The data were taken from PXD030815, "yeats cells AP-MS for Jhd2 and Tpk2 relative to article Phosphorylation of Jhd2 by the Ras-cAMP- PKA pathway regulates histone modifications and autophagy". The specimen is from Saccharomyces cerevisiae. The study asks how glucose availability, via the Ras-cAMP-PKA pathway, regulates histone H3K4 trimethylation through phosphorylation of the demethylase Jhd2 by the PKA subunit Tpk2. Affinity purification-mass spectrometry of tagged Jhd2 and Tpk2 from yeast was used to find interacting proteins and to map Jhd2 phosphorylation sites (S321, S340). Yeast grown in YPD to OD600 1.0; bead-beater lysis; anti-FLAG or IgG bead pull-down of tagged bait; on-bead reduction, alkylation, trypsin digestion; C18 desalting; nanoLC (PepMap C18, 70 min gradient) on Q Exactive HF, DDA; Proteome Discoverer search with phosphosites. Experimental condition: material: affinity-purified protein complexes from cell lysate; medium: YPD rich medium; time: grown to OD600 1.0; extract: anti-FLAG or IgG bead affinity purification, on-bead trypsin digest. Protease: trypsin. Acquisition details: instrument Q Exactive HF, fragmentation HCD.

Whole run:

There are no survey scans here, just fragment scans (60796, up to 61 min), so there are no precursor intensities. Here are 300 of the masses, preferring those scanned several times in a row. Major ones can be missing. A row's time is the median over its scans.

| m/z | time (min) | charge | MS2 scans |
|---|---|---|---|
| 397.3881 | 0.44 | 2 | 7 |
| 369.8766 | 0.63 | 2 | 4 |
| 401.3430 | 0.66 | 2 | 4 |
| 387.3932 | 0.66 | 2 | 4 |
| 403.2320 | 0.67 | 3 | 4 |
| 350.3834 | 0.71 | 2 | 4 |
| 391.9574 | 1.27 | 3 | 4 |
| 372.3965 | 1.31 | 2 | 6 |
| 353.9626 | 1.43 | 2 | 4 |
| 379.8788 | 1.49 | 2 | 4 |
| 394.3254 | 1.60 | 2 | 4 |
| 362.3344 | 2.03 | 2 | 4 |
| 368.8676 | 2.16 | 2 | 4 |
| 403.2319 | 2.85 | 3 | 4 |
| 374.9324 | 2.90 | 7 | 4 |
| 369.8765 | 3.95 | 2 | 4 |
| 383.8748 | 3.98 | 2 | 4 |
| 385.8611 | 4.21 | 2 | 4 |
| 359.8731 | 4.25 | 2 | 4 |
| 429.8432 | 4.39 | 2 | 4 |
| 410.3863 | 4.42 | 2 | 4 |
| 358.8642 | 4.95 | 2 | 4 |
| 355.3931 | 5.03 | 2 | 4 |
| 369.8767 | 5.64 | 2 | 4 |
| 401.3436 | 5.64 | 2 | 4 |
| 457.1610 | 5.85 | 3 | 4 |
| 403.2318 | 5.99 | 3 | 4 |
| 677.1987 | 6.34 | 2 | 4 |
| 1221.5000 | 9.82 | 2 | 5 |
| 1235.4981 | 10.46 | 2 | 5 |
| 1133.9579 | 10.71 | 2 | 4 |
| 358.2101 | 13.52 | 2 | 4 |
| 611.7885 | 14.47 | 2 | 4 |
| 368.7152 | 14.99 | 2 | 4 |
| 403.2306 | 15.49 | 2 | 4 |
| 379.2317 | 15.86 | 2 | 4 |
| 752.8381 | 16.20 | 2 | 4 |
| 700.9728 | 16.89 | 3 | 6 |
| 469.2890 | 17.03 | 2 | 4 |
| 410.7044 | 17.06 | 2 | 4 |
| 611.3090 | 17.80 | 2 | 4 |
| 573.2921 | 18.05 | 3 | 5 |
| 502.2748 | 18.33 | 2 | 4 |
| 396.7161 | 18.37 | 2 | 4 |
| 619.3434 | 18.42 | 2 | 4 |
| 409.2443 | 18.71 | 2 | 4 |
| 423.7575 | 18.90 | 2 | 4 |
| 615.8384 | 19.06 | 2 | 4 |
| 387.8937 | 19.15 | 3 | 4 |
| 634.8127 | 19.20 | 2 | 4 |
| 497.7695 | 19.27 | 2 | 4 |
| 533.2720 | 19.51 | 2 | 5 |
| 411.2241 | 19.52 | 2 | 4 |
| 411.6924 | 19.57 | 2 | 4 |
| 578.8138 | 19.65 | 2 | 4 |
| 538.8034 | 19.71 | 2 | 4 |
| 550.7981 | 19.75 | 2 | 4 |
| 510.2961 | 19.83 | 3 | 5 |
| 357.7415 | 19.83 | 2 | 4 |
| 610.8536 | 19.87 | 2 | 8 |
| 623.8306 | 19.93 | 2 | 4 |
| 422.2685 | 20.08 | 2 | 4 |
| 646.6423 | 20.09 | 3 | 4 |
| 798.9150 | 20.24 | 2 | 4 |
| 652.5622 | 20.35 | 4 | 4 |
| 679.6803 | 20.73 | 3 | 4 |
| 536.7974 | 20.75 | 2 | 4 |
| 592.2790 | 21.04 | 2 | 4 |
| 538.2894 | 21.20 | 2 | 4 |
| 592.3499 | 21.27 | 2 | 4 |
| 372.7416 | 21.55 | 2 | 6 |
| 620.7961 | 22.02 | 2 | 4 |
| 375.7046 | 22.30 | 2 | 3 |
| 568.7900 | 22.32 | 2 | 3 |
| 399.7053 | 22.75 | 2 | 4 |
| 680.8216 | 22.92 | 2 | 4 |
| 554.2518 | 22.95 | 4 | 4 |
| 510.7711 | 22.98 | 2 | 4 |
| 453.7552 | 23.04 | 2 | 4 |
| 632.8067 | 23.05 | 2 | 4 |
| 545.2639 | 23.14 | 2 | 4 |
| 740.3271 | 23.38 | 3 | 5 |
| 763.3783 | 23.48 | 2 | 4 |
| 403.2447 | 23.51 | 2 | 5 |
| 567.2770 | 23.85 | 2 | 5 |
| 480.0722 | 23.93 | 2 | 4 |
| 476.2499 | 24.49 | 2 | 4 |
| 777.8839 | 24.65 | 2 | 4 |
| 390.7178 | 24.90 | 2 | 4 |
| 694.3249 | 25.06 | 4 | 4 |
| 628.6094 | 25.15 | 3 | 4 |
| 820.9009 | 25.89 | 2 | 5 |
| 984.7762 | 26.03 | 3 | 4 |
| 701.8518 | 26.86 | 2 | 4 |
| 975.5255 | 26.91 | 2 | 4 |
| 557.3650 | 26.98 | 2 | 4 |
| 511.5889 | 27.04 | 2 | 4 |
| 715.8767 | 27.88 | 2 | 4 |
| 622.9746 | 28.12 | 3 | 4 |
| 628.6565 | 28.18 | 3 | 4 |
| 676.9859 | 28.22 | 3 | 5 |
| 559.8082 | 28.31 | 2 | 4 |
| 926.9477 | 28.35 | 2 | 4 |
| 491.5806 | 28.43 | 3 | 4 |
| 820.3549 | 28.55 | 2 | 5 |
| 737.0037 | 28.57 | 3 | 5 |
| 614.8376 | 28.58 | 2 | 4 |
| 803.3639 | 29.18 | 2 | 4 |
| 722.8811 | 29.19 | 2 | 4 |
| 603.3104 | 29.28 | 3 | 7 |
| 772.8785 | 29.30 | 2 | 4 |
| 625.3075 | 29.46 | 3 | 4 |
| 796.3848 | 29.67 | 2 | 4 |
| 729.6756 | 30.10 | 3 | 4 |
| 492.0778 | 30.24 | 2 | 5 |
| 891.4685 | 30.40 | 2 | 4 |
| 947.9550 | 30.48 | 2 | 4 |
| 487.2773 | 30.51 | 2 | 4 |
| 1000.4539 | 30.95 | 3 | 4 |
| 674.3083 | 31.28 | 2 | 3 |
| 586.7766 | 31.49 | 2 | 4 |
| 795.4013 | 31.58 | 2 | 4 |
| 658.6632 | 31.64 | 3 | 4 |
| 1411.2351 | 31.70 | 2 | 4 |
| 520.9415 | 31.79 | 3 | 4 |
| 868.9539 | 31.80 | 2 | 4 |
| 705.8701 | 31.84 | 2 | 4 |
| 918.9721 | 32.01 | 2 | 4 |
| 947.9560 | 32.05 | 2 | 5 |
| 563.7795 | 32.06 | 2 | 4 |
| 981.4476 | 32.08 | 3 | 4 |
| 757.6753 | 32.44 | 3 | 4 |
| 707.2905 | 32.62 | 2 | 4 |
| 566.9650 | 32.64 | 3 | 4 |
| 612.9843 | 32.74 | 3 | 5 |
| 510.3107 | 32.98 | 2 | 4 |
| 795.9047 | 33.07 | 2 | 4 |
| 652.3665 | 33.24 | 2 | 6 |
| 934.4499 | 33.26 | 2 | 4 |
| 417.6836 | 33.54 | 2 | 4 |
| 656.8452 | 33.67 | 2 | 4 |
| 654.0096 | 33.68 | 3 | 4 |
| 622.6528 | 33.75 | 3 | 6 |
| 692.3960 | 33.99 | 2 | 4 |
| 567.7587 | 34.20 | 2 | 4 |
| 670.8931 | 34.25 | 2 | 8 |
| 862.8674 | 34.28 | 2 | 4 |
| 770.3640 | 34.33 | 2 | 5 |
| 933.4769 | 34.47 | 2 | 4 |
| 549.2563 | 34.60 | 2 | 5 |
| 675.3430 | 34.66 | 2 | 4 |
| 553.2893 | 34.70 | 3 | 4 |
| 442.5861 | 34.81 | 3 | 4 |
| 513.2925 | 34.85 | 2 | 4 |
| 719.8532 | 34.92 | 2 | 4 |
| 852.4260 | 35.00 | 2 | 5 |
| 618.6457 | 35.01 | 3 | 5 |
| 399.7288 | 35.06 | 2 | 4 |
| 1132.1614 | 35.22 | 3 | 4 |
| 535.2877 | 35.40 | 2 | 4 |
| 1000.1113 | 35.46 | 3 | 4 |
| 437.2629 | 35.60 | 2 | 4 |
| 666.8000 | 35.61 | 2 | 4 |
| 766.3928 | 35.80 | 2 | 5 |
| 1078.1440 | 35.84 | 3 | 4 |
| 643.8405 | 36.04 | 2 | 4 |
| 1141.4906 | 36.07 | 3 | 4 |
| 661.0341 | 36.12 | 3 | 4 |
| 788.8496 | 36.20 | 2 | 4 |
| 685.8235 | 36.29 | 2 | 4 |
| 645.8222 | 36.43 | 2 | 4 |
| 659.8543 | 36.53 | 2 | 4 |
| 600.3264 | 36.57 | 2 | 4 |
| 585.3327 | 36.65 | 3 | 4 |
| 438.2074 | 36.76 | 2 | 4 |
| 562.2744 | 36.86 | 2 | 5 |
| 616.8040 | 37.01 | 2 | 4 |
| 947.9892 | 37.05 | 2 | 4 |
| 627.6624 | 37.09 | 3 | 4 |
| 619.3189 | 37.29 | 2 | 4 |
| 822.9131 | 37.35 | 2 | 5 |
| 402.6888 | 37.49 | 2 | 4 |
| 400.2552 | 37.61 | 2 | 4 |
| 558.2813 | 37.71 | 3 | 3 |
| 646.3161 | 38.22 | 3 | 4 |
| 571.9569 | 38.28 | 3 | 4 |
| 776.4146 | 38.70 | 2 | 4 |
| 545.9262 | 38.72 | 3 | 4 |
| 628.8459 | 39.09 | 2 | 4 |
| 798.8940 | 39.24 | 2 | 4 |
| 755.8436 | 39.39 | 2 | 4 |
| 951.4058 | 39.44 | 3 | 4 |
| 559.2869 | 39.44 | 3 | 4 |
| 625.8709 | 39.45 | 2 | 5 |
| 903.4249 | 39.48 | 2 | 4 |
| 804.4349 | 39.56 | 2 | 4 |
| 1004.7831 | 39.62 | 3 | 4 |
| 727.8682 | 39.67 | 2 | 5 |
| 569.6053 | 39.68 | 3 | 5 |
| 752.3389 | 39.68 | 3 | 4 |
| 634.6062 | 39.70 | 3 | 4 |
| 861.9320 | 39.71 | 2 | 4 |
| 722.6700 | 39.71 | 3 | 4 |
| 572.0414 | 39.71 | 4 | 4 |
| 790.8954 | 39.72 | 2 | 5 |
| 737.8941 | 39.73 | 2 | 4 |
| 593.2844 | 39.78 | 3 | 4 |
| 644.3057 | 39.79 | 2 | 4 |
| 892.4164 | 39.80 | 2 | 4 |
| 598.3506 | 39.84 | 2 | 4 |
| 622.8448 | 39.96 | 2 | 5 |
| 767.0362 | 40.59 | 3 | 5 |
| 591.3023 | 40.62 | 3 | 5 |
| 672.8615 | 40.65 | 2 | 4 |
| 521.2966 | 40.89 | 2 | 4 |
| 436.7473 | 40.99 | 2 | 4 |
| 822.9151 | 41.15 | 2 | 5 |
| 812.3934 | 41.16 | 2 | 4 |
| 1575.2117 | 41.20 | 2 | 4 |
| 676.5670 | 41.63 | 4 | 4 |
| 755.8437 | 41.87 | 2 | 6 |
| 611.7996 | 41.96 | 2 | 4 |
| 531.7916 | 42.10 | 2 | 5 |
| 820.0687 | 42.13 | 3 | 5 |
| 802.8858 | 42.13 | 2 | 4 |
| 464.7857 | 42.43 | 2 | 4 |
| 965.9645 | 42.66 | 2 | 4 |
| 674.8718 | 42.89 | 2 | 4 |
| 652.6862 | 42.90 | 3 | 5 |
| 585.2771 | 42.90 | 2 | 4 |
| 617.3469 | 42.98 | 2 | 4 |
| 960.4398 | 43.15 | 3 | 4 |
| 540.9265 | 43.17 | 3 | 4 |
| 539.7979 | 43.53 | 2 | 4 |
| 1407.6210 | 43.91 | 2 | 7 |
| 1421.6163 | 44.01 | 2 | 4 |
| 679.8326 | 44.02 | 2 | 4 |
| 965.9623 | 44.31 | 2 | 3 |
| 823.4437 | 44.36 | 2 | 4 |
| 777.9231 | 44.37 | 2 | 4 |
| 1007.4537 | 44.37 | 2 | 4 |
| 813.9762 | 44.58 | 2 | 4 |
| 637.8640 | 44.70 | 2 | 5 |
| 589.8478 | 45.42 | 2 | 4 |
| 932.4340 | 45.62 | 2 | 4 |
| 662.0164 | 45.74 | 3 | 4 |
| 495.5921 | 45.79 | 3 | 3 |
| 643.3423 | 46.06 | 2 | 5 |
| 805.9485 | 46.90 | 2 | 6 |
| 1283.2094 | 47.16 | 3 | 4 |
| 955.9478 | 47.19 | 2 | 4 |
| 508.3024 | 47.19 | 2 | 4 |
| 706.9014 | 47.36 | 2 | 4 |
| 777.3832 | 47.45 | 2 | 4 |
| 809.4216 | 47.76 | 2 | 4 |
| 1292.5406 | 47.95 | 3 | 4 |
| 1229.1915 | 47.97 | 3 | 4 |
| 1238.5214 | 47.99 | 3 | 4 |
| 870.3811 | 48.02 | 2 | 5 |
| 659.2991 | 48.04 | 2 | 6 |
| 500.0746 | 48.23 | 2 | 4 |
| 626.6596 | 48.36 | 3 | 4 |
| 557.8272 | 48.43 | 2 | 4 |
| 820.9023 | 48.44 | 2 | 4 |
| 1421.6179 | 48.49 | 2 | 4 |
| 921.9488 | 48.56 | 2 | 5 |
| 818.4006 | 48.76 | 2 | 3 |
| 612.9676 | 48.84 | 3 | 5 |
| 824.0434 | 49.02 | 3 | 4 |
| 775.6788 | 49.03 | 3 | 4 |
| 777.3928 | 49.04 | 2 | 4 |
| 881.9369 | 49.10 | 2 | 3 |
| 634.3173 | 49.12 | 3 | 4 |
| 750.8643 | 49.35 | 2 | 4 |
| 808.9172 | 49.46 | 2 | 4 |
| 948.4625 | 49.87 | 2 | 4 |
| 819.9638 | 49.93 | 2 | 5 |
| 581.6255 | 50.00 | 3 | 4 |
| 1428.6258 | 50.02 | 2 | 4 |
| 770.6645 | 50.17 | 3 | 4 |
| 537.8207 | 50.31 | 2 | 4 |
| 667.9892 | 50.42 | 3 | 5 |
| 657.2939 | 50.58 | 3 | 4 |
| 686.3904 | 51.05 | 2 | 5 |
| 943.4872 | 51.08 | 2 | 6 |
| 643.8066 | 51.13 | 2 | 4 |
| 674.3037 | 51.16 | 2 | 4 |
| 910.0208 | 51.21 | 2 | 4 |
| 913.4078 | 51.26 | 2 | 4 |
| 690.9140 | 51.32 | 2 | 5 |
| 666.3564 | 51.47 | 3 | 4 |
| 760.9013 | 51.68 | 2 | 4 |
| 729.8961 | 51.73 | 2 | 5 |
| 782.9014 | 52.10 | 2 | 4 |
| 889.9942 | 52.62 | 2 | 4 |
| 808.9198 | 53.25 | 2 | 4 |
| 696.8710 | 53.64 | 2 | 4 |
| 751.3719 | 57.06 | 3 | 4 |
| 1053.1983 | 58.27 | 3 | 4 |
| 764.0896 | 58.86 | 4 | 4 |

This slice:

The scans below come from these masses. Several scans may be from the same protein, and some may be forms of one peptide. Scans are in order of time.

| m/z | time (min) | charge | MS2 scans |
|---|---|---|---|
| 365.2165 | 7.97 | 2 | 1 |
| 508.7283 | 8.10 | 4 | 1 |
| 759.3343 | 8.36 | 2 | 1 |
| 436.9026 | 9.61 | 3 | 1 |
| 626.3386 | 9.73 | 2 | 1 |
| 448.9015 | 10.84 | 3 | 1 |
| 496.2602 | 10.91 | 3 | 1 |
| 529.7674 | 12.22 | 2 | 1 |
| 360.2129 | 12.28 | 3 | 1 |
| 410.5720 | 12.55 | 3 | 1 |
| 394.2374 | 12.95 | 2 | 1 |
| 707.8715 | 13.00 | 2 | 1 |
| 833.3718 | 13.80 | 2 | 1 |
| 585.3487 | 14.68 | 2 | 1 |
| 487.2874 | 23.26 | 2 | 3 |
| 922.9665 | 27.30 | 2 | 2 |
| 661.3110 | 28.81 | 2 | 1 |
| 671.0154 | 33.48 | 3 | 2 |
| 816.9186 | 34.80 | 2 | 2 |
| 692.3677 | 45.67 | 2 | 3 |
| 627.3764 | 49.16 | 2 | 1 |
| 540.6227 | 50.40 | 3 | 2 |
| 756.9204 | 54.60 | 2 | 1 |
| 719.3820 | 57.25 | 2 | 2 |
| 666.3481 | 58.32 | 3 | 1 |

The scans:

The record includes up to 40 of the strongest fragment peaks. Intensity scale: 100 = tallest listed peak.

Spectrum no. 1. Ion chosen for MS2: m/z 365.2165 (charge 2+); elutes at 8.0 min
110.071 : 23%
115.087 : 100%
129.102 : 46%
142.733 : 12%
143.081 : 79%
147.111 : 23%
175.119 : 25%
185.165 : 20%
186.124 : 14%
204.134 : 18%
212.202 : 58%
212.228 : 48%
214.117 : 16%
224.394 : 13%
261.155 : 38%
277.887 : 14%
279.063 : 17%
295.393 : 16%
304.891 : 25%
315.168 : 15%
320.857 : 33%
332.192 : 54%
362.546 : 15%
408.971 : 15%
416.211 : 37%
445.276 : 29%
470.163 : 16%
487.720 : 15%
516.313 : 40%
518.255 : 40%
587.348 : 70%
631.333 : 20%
Interpretation: AAAALAGGK
Confidence: almost certain, 99%
Source protein: Small ribosomal subunit protein eS25A (RPS25A, Q3E792) (or a close relative)
Interpreted peaks:
ion	m/z
a2	115.087
y1-H2O	129.102
b2	143.081
y1	147.111
a3	186.124
y2	204.134
b3	214.117
y3	261.155
y4-NH3	315.168
y4	332.192
y5	445.276
y6	516.313
y7	587.348

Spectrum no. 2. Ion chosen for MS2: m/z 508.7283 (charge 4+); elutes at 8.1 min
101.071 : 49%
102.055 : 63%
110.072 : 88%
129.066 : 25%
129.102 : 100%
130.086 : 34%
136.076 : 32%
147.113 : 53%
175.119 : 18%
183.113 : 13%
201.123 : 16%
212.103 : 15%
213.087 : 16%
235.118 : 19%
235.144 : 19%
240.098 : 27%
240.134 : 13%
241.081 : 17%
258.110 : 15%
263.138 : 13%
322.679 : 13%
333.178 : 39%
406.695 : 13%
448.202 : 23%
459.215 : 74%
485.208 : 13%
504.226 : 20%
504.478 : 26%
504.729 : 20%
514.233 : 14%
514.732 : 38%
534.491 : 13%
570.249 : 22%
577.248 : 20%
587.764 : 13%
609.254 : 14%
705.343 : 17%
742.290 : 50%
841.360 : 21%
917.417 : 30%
Interpretation: QEEKEDVEQPDKEN[Deamidated]GEK
Confidence: almost certain, 99%
Source protein: Pre-rRNA-processing protein ESF2 (ESF2, P53743)
Interpreted peaks:
ion	m/z
a1	101.071
immonium E	102.055
y1-H2O	129.102
y1-NH3	130.086
y1	147.113
internal PD	213.087
b2-H2O	240.098
b2-NH3	241.081
b2	258.110
y3	333.178
y4	448.202
y8++	459.215
b8-H2O++	485.208
prec-H2O++++	504.226
prec-NH3++++	504.478
prec-NH3++++ iso1	504.729
y9-H2O++	514.233
y9-NH3++	514.732
y5	577.248
y10++	587.764
y6	705.343
b6-NH3	742.290
b7-NH3	841.360
y8	917.417

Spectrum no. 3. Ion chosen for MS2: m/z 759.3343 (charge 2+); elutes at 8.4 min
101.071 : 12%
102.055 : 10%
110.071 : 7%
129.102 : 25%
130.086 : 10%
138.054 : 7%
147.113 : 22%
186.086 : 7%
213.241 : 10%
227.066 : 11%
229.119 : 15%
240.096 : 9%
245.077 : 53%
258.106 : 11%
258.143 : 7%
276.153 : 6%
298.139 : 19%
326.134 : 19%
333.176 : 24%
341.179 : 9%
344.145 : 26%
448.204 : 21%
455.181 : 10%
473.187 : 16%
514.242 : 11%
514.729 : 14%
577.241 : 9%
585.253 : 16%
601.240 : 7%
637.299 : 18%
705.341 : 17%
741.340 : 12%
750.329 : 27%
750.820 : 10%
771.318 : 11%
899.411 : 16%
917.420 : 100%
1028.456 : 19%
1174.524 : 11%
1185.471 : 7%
Relative to scan 2, this peptide measures about 514.23 Da lighter. Recurring here: scan 2's y1, y3, y4, y5, y6 and y8.
Interpretation: EDVEQPDKEN[Deamidated]GEK
Confidence: almost certain, 99%
Source protein: Pre-rRNA-processing protein ESF2 (ESF2, P53743)
Interpreted peaks:
ion	m/z
immonium Q	101.071
a1	102.055
y1-H2O	129.102
y1-NH3	130.086
y1	147.113
b2-H2O	227.066
internal VE	229.119
internal EQ-H2O	240.096
b2	245.077
internal EQ	258.106
y2-H2O	258.143
y2	276.153
b3-H2O	326.134
y3	333.176
internal PDK	341.179
b3	344.145
y4	448.204
b4-H2O	455.181
b4	473.187
y9-H2O++	514.242
y9-NH3++	514.729
y5	577.241
internal PDKEN[Deamidated]	585.253
b5	601.240
y11++	637.299
y6	705.341
prec-H2O++	750.329
prec-NH3++	750.820
y8-H2O	899.411
y8	917.420
y9-NH3	1028.456
y10	1174.524

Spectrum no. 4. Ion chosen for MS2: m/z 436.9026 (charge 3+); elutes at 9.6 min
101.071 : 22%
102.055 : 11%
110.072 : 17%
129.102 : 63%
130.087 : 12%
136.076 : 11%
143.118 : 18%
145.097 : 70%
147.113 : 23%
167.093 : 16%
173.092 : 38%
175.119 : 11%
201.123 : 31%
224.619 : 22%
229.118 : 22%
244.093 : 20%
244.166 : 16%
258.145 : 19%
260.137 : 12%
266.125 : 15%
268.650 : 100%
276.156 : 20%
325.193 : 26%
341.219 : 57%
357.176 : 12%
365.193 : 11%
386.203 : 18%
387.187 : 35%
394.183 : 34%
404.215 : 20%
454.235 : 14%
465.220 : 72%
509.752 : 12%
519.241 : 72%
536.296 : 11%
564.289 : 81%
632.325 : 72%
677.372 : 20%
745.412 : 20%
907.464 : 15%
Interpretation: [Carbamidomethyl]-AQHAVILDQEK
Confidence: about even, 60%
Runners-up: AQH[Carbamidomethyl]AVILDQEK [less likely, 15%]
Too few site-determining ions to place the modification firmly.
Source protein: Small ribosomal subunit protein eS25A (RPS25A, Q3E792) (or a close relative), if the peptide is right
Interpreted peaks (top candidate):
ion	m/z
a1	101.071
immonium E	102.055
immonium H	110.072
y1-H2O	129.102
y1-NH3	130.087
y1	147.113
internal LD-CO	201.123
internal LD	229.118
internal DQ	244.093
y2-H2O	258.145
internal QH	266.125
y2	276.156
internal LDQ	357.176
y3-H2O	386.203
y3-NH3	387.187
b3	394.183
y3	404.215
b4	465.220
y4	519.241
a5	536.296
b5	564.289
y5	632.325
b6	677.372
y6	745.412

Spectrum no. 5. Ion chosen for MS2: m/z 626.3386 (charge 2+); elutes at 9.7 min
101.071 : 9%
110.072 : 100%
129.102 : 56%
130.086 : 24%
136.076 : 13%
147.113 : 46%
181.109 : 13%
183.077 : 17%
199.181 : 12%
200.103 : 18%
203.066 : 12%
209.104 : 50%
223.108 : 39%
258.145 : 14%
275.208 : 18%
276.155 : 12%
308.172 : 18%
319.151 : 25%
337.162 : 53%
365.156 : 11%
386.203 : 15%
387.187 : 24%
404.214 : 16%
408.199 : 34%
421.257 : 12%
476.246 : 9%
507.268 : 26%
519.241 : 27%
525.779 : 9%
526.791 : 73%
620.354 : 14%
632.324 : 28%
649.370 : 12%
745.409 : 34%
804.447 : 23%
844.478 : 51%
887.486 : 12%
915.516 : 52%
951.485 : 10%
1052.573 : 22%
Interpretation: AQHAVILDQEK
Confidence: almost certain, 99%
Source protein: Small ribosomal subunit protein eS25A (RPS25A, Q3E792) (or a close relative)
Interpreted peaks:
ion	m/z
immonium Q	101.071
immonium H	110.072
y1-H2O	129.102
y1-NH3	130.086
y1	147.113
internal HA-CO	181.109
b2-NH3	183.077
b2	200.103
internal HA	209.104
y2-H2O	258.145
y2	276.155
internal HAV	308.172
b3-H2O	319.151
b3	337.162
y3-H2O	386.203
y3-NH3	387.187
y3	404.214
b4	408.199
internal HAVI	421.257
b5	507.268
y4	519.241
y9++	526.791
b6	620.354
y5	632.324
y6	745.409
y7	844.478
y8	915.516
y9	1052.573

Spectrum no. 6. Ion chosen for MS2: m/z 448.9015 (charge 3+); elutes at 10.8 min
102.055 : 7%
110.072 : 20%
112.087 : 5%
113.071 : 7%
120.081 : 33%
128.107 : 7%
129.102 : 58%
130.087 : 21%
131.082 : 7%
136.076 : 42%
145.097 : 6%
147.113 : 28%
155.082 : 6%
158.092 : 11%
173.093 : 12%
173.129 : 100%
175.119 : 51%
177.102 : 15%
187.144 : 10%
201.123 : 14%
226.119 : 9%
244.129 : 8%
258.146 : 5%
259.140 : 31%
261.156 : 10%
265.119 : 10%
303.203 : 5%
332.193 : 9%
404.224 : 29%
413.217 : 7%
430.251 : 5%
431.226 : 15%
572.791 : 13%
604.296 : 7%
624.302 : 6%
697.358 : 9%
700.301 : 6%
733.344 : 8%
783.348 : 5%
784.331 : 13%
Interpretation: SIGFDKDHIANK
Confidence: almost certain, 99%
Source protein: Probable NADPH:adrenodoxin oxidoreductase, mitochondrial (ARH1, P48360)
Interpreted peaks:
ion	m/z
immonium H	110.072
immonium F	120.081
y1-H2O	129.102
y1-NH3	130.087
y2++	131.082
y1	147.113
a2	173.129
b2	201.123
y2-NH3	244.129
b3	258.146
y2	261.156
y3	332.193
y7-H2O++	404.224
y10++	572.791
y6	697.358

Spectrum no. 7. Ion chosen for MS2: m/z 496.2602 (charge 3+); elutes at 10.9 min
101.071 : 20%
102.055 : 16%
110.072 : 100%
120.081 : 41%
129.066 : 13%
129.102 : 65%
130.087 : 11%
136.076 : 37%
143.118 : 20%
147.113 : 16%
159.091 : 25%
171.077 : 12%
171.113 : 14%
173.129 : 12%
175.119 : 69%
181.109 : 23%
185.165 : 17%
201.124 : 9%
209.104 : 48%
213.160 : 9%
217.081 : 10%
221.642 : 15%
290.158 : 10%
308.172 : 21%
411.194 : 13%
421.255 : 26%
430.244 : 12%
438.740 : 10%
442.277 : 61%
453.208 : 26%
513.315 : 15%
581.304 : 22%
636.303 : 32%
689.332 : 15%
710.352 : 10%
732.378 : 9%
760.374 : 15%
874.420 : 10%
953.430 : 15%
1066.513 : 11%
Interpretation: HAVILDQEKYDR
Confidence: almost certain, 99%
Source protein: Small ribosomal subunit protein eS25A (RPS25A, Q3E792) (or a close relative)
Interpreted peaks:
ion	m/z
immonium Q	101.071
immonium E	102.055
immonium H	110.072
immonium Y	136.076
internal AV-CO	143.118
internal AV	171.113
y1	175.119
a2	181.109
internal VI-CO	185.165
b2	209.104
internal VI	213.160
b3-H2O	290.158
b3	308.172
y6-NH3++	411.194
b4	421.255
y3	453.208
y4	581.304
y5	710.352
y7	953.430
y8	1066.513

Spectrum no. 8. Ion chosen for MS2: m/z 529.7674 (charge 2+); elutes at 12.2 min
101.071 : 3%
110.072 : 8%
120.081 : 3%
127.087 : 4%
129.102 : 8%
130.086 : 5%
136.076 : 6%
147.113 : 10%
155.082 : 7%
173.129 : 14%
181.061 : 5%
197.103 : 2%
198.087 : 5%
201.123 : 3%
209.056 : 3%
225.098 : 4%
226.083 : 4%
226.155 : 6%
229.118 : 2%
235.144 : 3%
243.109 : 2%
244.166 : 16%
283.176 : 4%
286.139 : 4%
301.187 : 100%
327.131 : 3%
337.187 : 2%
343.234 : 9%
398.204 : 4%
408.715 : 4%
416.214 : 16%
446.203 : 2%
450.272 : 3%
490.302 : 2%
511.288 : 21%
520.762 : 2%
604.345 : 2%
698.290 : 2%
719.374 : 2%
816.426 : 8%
Interpretation: QNPDNFPVK
Confidence: highly likely, 90%
Runners-up: QNPDNFVPK [less likely, 5%]
These differ by one swap of neighbours.
Source protein: Dicarboxylic amino acid permease (DIP5, P53388)
Interpreted peaks (top candidate):
ion	m/z
a1	101.071
immonium F	120.081
y1-H2O	129.102
y1-NH3	130.086
y1	147.113
b2-H2O	225.098
b2-NH3	226.083
b2	243.109
internal NPD	327.131
y3	343.234
y7++	408.715
y4	490.302
prec-H2O++	520.762
y5	604.345
b6-H2O	698.290
y6	719.374
y7	816.426

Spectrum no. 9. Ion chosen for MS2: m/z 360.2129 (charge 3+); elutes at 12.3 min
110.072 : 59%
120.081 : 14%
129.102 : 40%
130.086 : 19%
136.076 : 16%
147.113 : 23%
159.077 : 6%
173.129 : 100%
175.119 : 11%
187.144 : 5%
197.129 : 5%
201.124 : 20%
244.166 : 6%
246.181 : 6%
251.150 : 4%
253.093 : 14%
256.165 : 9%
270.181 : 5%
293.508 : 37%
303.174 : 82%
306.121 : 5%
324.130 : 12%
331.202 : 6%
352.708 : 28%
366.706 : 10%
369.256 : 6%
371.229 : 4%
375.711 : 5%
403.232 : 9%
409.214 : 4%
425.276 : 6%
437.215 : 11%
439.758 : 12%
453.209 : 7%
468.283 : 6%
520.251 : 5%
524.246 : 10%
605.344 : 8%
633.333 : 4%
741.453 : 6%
Interpretation: KELVPHLDK
Confidence: less likely, 35%
Runners-up: ISRIAYEVK [less likely, 25%]
Another sequence also explains some of the peaks.
Source protein: 6-phosphogluconate dehydrogenase, decarboxylating 2 (GND2, P53319), if the peptide is right
Interpreted peaks (top candidate):
ion	m/z
immonium H	110.072
y1-H2O	129.102
y1-NH3	130.086
y1	147.113
b6++	352.708
b3	371.229

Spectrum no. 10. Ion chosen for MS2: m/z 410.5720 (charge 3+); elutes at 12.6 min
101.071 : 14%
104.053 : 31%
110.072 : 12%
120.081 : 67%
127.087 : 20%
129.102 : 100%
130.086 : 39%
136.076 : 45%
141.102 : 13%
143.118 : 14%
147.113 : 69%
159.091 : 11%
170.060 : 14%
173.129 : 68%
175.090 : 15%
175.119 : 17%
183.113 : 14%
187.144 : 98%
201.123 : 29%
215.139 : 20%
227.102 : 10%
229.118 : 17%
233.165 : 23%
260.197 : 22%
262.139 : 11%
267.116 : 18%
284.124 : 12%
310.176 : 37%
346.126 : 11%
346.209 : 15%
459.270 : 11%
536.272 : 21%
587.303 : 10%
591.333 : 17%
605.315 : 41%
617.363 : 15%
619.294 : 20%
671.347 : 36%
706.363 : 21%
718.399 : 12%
Interpretation: not identified

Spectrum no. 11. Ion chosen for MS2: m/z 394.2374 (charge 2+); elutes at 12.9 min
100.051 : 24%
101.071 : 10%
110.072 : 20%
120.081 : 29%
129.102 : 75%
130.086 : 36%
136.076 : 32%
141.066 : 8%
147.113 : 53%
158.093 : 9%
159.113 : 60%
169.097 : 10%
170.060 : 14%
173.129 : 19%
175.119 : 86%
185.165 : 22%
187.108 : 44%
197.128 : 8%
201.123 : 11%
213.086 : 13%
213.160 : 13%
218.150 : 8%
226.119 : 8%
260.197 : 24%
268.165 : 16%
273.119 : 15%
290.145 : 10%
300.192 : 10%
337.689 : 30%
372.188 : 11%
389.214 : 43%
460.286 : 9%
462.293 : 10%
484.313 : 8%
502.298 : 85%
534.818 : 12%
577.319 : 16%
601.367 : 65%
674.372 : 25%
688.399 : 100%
Interpretation: VSVLVDR
Confidence: almost certain, 99%
Source protein: Small ribosomal subunit protein eS25A (RPS25A, Q3E792) (or a close relative)
Interpreted peaks:
ion	m/z
y1-NH3	158.093
a2	159.113
b2-H2O	169.097
y1	175.119
internal VL-CO	185.165
b2	187.108
internal VL	213.160
b3-H2O	268.165
y2-NH3	273.119
y2	290.145
internal SVL	300.192
y3-NH3	372.188
y3	389.214
y4	502.298
y5	601.367
y6	688.399

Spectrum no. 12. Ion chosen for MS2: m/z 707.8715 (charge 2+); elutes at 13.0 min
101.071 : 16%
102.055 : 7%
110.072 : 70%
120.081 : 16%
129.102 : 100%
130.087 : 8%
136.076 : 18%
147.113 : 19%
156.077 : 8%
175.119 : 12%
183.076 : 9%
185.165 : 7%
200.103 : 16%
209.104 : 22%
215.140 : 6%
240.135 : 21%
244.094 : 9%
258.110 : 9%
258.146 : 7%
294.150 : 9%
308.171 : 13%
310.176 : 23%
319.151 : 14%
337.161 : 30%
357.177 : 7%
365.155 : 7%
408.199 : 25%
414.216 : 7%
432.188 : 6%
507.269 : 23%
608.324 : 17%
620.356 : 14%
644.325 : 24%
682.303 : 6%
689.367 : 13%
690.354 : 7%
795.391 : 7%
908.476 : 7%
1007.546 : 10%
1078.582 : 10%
Compared with scan 5, this peptide measures about 163.07 Da heavier. Recurring here: scan 5's b2, b3, b4, b5 and b6. Shifted by that mass: that scan's y1 to 310.176 (y2 here), y4 to 682.303 (y5 here), y5 to 795.391 (y6 here), y6 to 908.476 (y7 here), y7 to 1007.546 (y8 here).
Interpretation: AQHAVILDQEKY
Confidence: almost certain, 99%
Source protein: Small ribosomal subunit protein eS25A (RPS25A, Q3E792) (or a close relative)
Interpreted peaks:
ion	m/z
immonium Q	101.071
immonium E	102.055
immonium H	110.072
immonium Y	136.076
b2-NH3	183.076
b2	200.103
internal HA	209.104
internal EK-H2O	240.135
internal DQ	244.094
internal QE	258.110
internal EK	258.146
internal HAV	308.171
y2	310.176
b3-H2O	319.151
b3	337.161
internal LDQ	357.177
b4	408.199
b5	507.269
y10++	608.324
b6	620.356
y5	682.303
y6	795.391
y7	908.476
y8	1007.546
y9	1078.582

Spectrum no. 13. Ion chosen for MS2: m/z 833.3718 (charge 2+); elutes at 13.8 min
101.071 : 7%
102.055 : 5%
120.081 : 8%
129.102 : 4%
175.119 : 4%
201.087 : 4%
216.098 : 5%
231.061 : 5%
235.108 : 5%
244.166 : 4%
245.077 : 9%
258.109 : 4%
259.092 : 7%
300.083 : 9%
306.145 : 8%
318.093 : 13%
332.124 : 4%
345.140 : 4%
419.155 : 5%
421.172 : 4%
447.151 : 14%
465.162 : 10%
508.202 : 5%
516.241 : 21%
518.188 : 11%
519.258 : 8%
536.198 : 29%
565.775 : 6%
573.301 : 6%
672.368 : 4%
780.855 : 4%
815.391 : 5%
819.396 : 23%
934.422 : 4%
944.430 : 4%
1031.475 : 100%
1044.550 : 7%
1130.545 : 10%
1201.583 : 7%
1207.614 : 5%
Interpretation: DDSFAVPDGKDENTR
Confidence: almost certain, 99%
Source protein: Dicarboxylic amino acid permease (DIP5, P53388)
Interpreted peaks:
ion	m/z
immonium E	102.055
immonium F	120.081
y1	175.119
internal NT	216.098
b2	231.061
internal SF	235.108
internal DE	245.077
b3-H2O	300.083
internal SFA	306.145
b3	318.093
internal ENT	345.140
internal DSFA	421.172
b4-H2O	447.151
b4	465.162
a5	508.202
y9++	516.241
b5-H2O	518.188
b5	536.198
y10++	565.775
y7	819.396
y8	934.422
y9	1031.475
y10	1130.545
y11	1201.583

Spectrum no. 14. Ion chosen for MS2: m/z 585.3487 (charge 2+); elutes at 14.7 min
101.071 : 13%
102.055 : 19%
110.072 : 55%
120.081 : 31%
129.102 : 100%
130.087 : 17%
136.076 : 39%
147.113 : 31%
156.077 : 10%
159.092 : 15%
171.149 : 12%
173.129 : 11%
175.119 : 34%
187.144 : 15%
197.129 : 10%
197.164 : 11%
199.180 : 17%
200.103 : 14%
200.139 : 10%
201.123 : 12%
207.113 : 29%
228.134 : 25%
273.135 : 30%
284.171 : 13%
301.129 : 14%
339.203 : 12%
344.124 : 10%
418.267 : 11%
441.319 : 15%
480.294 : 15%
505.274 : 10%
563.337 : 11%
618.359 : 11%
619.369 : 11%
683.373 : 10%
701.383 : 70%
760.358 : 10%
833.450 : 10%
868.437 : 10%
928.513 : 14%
Interpretation: KLNIPGELGTK
Confidence: highly likely, 90%
Source protein: Probable NADPH:adrenodoxin oxidoreductase, mitochondrial (ARH1, P48360)
Interpreted peaks:
ion	m/z
immonium E	102.055
y1-H2O	129.102
y1-NH3	130.087
y1	147.113
b3-NH3	339.203
y4	418.267
y7-H2O	683.373
y7	701.383
y9	928.513

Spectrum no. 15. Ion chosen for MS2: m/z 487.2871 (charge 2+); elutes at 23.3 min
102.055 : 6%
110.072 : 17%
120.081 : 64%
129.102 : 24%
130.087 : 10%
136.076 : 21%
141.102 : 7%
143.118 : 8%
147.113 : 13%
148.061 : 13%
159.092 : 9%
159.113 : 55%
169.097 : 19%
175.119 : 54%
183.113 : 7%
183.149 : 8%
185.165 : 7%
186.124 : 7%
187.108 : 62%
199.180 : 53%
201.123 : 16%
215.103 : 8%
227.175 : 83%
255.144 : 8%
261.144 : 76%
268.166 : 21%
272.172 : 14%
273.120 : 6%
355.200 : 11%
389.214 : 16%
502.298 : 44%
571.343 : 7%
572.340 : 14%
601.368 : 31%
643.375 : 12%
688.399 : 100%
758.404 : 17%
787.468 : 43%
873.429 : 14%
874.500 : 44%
Compared with scan 11, this peptide measures about 186.10 Da heavier. Recurring here: scan 11's b2, y1, y3, y4, y5 and y6.
Interpretation: VSVSVLVDR
Confidence: almost certain, 99%
Source protein: Small ribosomal subunit protein eS25A (RPS25A, Q3E792) (or a close relative)
Interpreted peaks:
ion	m/z
a2	159.113
b2-H2O	169.097
y1	175.119
b2	187.108
internal VD	215.103
b3-H2O	268.166
y2-NH3	273.120
b4-H2O	355.200
y3	389.214
y4	502.298
y5	601.368
y6	688.399
y7	787.468
y8	874.500

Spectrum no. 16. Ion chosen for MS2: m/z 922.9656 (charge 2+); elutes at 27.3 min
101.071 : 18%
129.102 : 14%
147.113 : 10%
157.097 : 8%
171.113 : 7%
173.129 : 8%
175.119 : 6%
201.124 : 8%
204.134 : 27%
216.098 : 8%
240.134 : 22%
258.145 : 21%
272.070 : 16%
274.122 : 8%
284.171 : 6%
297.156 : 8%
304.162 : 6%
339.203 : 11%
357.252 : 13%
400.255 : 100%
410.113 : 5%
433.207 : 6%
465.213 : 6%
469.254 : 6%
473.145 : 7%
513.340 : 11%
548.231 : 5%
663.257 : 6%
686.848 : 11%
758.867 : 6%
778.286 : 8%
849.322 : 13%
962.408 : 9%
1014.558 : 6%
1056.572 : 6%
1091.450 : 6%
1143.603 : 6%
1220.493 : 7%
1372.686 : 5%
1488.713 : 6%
Interpretation: GVTVTDESGASNVDIPVGK
Confidence: almost certain, 99%
Source protein: Protein DOM34 (DOM34, P33309)
Interpreted peaks:
ion	m/z
a2	129.102
y1	147.113
b2	157.097
internal VT-CO	173.129
internal VT	201.124
y2	204.134
internal SGA	216.098
b3-H2O	240.134
b3	258.145
b4-H2O	339.203
y4	400.255
y5	513.340
y11	1056.572
y12	1143.603
y15	1488.713

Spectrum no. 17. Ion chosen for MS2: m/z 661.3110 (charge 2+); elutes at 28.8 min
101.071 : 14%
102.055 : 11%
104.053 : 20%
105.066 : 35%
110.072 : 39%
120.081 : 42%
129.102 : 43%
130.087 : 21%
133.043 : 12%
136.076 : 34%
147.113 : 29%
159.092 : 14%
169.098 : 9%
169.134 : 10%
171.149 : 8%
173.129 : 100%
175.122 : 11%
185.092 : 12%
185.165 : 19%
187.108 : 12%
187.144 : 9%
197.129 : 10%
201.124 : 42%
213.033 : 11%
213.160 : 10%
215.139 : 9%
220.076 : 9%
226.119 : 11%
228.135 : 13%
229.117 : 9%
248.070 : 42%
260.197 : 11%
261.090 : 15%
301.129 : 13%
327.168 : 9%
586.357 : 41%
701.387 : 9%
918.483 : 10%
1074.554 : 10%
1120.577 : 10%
Interpretation: SC[Carbamidomethyl]MEIDPSAALK
Confidence: highly likely, 85%
Source protein: ATPase GET3 (GET3, Q12154)
Interpreted peaks:
ion	m/z
immonium E	102.055
immonium M	104.053
y1-H2O	129.102
y1-NH3	130.087
immonium C(cam)	133.043
y1	147.113
a2	220.076
b2	248.070
y2	260.197
internal PSAA	327.168
y6	586.357
y7	701.387
y10	1074.554

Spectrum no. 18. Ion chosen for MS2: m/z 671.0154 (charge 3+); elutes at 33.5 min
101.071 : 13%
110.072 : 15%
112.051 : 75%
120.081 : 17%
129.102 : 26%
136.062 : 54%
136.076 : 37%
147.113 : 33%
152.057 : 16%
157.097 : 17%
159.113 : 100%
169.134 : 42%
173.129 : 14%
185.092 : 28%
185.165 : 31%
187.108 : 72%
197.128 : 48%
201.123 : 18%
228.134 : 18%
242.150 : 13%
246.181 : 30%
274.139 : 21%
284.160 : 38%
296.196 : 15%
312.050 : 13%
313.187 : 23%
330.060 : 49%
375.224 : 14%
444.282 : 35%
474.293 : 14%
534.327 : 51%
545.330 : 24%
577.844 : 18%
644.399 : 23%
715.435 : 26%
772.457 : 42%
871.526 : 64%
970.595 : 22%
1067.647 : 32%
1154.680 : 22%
Interpretation: LQEELHKDASESVTPVTK
Confidence: highly likely, 85%
Interpreted peaks:
ion	m/z
immonium Q	101.071
immonium H	110.072
y1-H2O	129.102
y1	147.113
b2	242.150
y4	444.282
y5	545.330
y6	644.399

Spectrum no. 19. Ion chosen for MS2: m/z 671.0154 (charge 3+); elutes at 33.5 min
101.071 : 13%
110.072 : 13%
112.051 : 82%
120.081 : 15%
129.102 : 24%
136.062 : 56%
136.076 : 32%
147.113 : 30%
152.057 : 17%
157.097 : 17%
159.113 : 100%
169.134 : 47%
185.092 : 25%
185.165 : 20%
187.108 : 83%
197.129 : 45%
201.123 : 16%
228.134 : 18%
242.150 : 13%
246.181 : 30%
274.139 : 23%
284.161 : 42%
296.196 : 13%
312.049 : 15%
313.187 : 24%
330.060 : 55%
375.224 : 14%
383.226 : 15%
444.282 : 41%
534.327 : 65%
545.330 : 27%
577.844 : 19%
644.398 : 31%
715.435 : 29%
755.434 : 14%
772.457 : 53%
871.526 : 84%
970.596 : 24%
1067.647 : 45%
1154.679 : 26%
Interpretation: ASHLIDSATGDDISALPVTK
Confidence: about even, 60%
Source protein: Cell division control protein 10 (CDC10, P25342), if the peptide is right
Interpreted peaks:
ion	m/z
immonium H	110.072
y1-H2O	129.102
y1	147.113
y4	444.282
y7	715.435

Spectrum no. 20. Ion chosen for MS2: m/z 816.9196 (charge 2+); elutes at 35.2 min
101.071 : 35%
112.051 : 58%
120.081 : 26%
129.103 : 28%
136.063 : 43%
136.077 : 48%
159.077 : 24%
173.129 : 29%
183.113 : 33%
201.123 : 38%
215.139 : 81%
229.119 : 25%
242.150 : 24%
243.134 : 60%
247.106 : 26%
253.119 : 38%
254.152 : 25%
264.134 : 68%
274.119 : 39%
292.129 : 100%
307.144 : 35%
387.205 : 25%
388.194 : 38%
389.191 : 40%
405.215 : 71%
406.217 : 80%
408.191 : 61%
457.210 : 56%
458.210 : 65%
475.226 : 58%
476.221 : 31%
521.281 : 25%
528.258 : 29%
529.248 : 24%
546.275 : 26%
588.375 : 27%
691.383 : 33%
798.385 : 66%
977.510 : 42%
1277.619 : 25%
Interpretation: ELLN[Deamidated]GQSAQGLITC[Carbamidomethyl]K
Confidence: highly likely, 95%
Source protein: Glycerol-3-phosphate dehydrogenase [NAD(+)] 1 (GPD1, Q00055)
Interpreted peaks:
ion	m/z
immonium Q	101.071
y1-H2O	129.103
a2	215.139
b2	243.134
y2	307.144
y3	408.191
y4	521.281
y6	691.383
y9	977.510
y12	1277.619

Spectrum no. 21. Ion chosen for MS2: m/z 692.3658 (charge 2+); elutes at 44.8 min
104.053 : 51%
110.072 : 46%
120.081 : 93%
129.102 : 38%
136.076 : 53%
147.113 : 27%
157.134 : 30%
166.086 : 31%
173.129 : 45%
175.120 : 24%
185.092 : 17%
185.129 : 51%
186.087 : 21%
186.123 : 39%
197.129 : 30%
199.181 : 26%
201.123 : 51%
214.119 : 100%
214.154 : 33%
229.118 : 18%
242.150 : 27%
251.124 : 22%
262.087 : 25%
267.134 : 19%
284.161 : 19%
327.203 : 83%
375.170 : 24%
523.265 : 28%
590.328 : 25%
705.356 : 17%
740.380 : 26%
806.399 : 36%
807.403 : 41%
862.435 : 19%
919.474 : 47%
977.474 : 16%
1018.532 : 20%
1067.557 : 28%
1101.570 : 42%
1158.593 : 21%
Interpretation: ANVTHPELGVTVF
Confidence: almost certain, 99%
Source protein: Ribosome biogenesis protein NSA2 (NSA2, P40078)
Interpreted peaks:
ion	m/z
immonium H	110.072
immonium F	120.081
y1	166.086
b2	186.087
b5	523.265
b8	862.435
b9	919.474
b10	1018.532
b11-H2O	1101.570

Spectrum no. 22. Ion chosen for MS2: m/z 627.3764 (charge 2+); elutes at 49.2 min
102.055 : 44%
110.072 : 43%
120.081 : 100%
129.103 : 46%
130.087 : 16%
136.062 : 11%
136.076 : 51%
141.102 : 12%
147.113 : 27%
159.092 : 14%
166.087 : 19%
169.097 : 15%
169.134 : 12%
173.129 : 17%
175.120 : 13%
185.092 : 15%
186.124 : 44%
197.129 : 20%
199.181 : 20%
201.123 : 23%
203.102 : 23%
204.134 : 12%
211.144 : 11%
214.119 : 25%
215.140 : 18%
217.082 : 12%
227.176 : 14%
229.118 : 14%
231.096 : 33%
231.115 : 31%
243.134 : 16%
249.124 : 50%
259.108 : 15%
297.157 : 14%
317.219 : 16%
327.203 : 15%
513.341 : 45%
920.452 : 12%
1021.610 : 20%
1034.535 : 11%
Interpretation: TEIANVIPVIGK
Confidence: highly likely, 85%
Source protein: Cell division control protein 10 (CDC10, P25342)
Interpreted peaks:
ion	m/z
immonium E	102.055
y1-H2O	129.103
y1-NH3	130.087
y1	147.113
y2-H2O	186.124
a2	203.102
y2	204.134
b2	231.096
y3	317.219
y5	513.341

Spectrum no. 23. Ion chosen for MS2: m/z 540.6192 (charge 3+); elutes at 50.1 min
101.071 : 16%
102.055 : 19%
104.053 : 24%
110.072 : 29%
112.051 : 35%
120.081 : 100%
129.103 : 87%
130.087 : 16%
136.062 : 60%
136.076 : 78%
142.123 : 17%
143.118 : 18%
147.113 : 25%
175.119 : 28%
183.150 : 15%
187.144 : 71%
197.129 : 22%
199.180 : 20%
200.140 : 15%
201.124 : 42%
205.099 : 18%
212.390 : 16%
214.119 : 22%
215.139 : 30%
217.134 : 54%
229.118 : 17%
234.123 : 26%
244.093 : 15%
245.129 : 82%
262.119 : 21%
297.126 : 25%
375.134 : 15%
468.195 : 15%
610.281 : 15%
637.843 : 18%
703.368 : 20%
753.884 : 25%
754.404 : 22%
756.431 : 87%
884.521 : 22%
Interpretation: ITMDQFKPEELLR
Confidence: almost certain, 99%
Source protein: ADP-ribosylation factor GTPase-activating protein GCS1 (GCS1, P35197)
Interpreted peaks:
ion	m/z
immonium Q	101.071
immonium E	102.055
immonium M	104.053
immonium F	120.081
y1	175.119
a2	187.144
b2-H2O	197.129
b2	215.139
internal MDQ	375.134
b10++	610.281
y10++	637.843
y11++	703.368
y12++	753.884
y6	756.431
y7	884.521

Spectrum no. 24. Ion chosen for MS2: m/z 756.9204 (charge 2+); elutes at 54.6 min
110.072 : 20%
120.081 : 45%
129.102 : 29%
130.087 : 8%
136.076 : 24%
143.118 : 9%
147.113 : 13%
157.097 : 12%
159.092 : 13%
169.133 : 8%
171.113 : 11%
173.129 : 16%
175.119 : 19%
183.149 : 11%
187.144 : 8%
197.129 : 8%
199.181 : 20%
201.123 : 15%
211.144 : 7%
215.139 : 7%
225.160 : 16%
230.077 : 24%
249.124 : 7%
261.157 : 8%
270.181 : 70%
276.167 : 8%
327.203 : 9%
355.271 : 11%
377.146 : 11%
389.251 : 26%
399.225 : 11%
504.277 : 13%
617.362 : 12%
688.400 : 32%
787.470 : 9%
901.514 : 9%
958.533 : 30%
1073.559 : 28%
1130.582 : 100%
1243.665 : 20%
Interpretation: VGIIGN[Deamidated]GNVALDITR
Confidence: almost certain, 99%
Source protein: Probable NADPH:adrenodoxin oxidoreductase, mitochondrial (ARH1, P48360)
Interpreted peaks:
ion	m/z
a2	129.102
internal GI-CO	143.118
b2	157.097
internal GI	171.113
y1	175.119
internal IT-CO	187.144
internal IT-H2O	197.129
internal IT	215.139
internal GN[Deamidated]G	230.077
b3	270.181
y2	276.167
y3	389.251
internal IIGN[Deamidated]	399.225
y4	504.277
y5	617.362
y6	688.400
y7	787.470
y8	901.514
y9	958.533
y10	1073.559
y11	1130.582
y12	1243.665

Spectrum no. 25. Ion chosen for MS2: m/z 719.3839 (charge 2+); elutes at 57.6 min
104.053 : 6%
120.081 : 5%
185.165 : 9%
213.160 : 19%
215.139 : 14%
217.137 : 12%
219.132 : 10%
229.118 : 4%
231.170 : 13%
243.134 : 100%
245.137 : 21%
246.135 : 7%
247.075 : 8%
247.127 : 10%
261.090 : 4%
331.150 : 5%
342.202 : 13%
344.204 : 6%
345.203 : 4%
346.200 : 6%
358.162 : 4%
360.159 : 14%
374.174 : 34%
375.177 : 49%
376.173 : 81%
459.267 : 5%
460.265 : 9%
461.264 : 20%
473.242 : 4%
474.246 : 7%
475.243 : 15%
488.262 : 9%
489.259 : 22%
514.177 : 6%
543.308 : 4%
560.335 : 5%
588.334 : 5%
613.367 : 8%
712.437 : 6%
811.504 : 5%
Interpretation: none found

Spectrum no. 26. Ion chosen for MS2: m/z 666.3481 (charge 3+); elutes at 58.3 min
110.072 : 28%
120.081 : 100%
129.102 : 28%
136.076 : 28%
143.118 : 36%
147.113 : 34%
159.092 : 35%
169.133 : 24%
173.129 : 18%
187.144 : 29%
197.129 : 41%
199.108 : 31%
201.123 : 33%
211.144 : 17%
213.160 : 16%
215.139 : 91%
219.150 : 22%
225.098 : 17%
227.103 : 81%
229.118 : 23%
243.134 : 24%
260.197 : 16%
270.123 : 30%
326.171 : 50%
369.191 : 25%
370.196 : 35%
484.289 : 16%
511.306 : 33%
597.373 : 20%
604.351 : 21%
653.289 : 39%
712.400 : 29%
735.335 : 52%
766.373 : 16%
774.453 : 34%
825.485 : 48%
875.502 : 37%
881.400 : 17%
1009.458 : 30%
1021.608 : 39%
Interpretation: HSLGEELDQLTGIAC[Carbamidomethyl]ILK
Confidence: almost certain, 99%
Source protein: Protein DOM34 (DOM34, P33309)
Interpreted peaks:
ion	m/z
immonium H	110.072
y1-H2O	129.102
y1	147.113
y3++	187.144
b2	225.098
y2	260.197
y5	604.351
b6	653.289
b7	766.373
y7	774.453
y8	875.502
b8	881.400
b9	1009.458

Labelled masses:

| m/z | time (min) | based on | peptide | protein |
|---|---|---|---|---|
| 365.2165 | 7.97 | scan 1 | AAAALAGGK | RPS25A (or a close relative) |
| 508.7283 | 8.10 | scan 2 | QEEKEDVEQPDKEN[Deamidated]GEK | ESF2 |
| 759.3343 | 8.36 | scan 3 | EDVEQPDKEN[Deamidated]GEK | ESF2 |
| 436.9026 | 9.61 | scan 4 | [Carbamidomethyl]-AQHAVILDQEK (uncertain) | RPS25A (or a close relative), if the peptide is right |
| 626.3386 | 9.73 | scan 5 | AQHAVILDQEK | RPS25A (or a close relative) |
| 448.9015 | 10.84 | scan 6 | SIGFDKDHIANK | ARH1 |
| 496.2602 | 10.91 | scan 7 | HAVILDQEKYDR | RPS25A (or a close relative) |
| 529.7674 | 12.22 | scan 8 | QNPDNFPVK | DIP5 |
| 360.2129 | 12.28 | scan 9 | KELVPHLDK (only a guess) | GND2, if the peptide is right |
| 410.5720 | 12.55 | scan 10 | unknown | - |
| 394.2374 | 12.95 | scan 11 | VSVLVDR | RPS25A (or a close relative) |
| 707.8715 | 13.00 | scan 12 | AQHAVILDQEKY | RPS25A (or a close relative) |
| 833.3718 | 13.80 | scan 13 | DDSFAVPDGKDENTR | DIP5 |
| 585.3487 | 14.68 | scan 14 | KLNIPGELGTK | ARH1 |
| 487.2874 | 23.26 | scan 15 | VSVSVLVDR | RPS25A (or a close relative) |
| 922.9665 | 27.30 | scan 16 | GVTVTDESGASNVDIPVGK | DOM34 |
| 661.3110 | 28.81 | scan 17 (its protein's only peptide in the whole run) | SC[Carbamidomethyl]MEIDPSAALK | GET3 (rests on one peptide) |
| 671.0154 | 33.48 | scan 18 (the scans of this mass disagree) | LQEELHKDASESVTPVTK | - |
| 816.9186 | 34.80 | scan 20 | ELLN[Deamidated]GQSAQGLITC[Carbamidomethyl]K | GPD1 |
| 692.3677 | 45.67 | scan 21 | ANVTHPELGVTVF | NSA2 |
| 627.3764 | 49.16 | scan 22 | TEIANVIPVIGK | CDC10 |
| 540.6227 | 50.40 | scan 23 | ITMDQFKPEELLR | GCS1 |
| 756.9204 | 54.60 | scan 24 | VGIIGN[Deamidated]GNVALDITR | ARH1 |
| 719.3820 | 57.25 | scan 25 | unknown | - |
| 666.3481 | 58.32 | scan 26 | HSLGEELDQLTGIAC[Carbamidomethyl]ILK | DOM34 |

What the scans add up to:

- Scans 1, 5, 7, 11, 12 and 15: 6 peptides of Small ribosomal subunit protein eS25A (RPS25A, Q3E792). These scans cover residues 13-21, 36-49 and 60-68 of its 108 residues. Each could also come from a close relative. Scan 4 may belong here too.
- Scans 2 and 3: 2 peptides of Pre-rRNA-processing protein ESF2 (ESF2, P53743). These scans cover residues 59-75 of its 316 residues.
- Scans 6, 14 and 24: 3 peptides of Probable NADPH:adrenodoxin oxidoreductase, mitochondrial (ARH1, P48360). These scans cover residues 127-137, 172-186 and 376-387 of its 493 residues.
- Scans 8 and 13: 2 peptides of Dicarboxylic amino acid permease (DIP5, P53388). These scans cover residues 31-39 and 67-81 of its 608 residues.
- Scans 16 and 26: 2 peptides of Protein DOM34 (DOM34, P33309). These scans cover residues 85-103 and 356-373 of its 386 residues.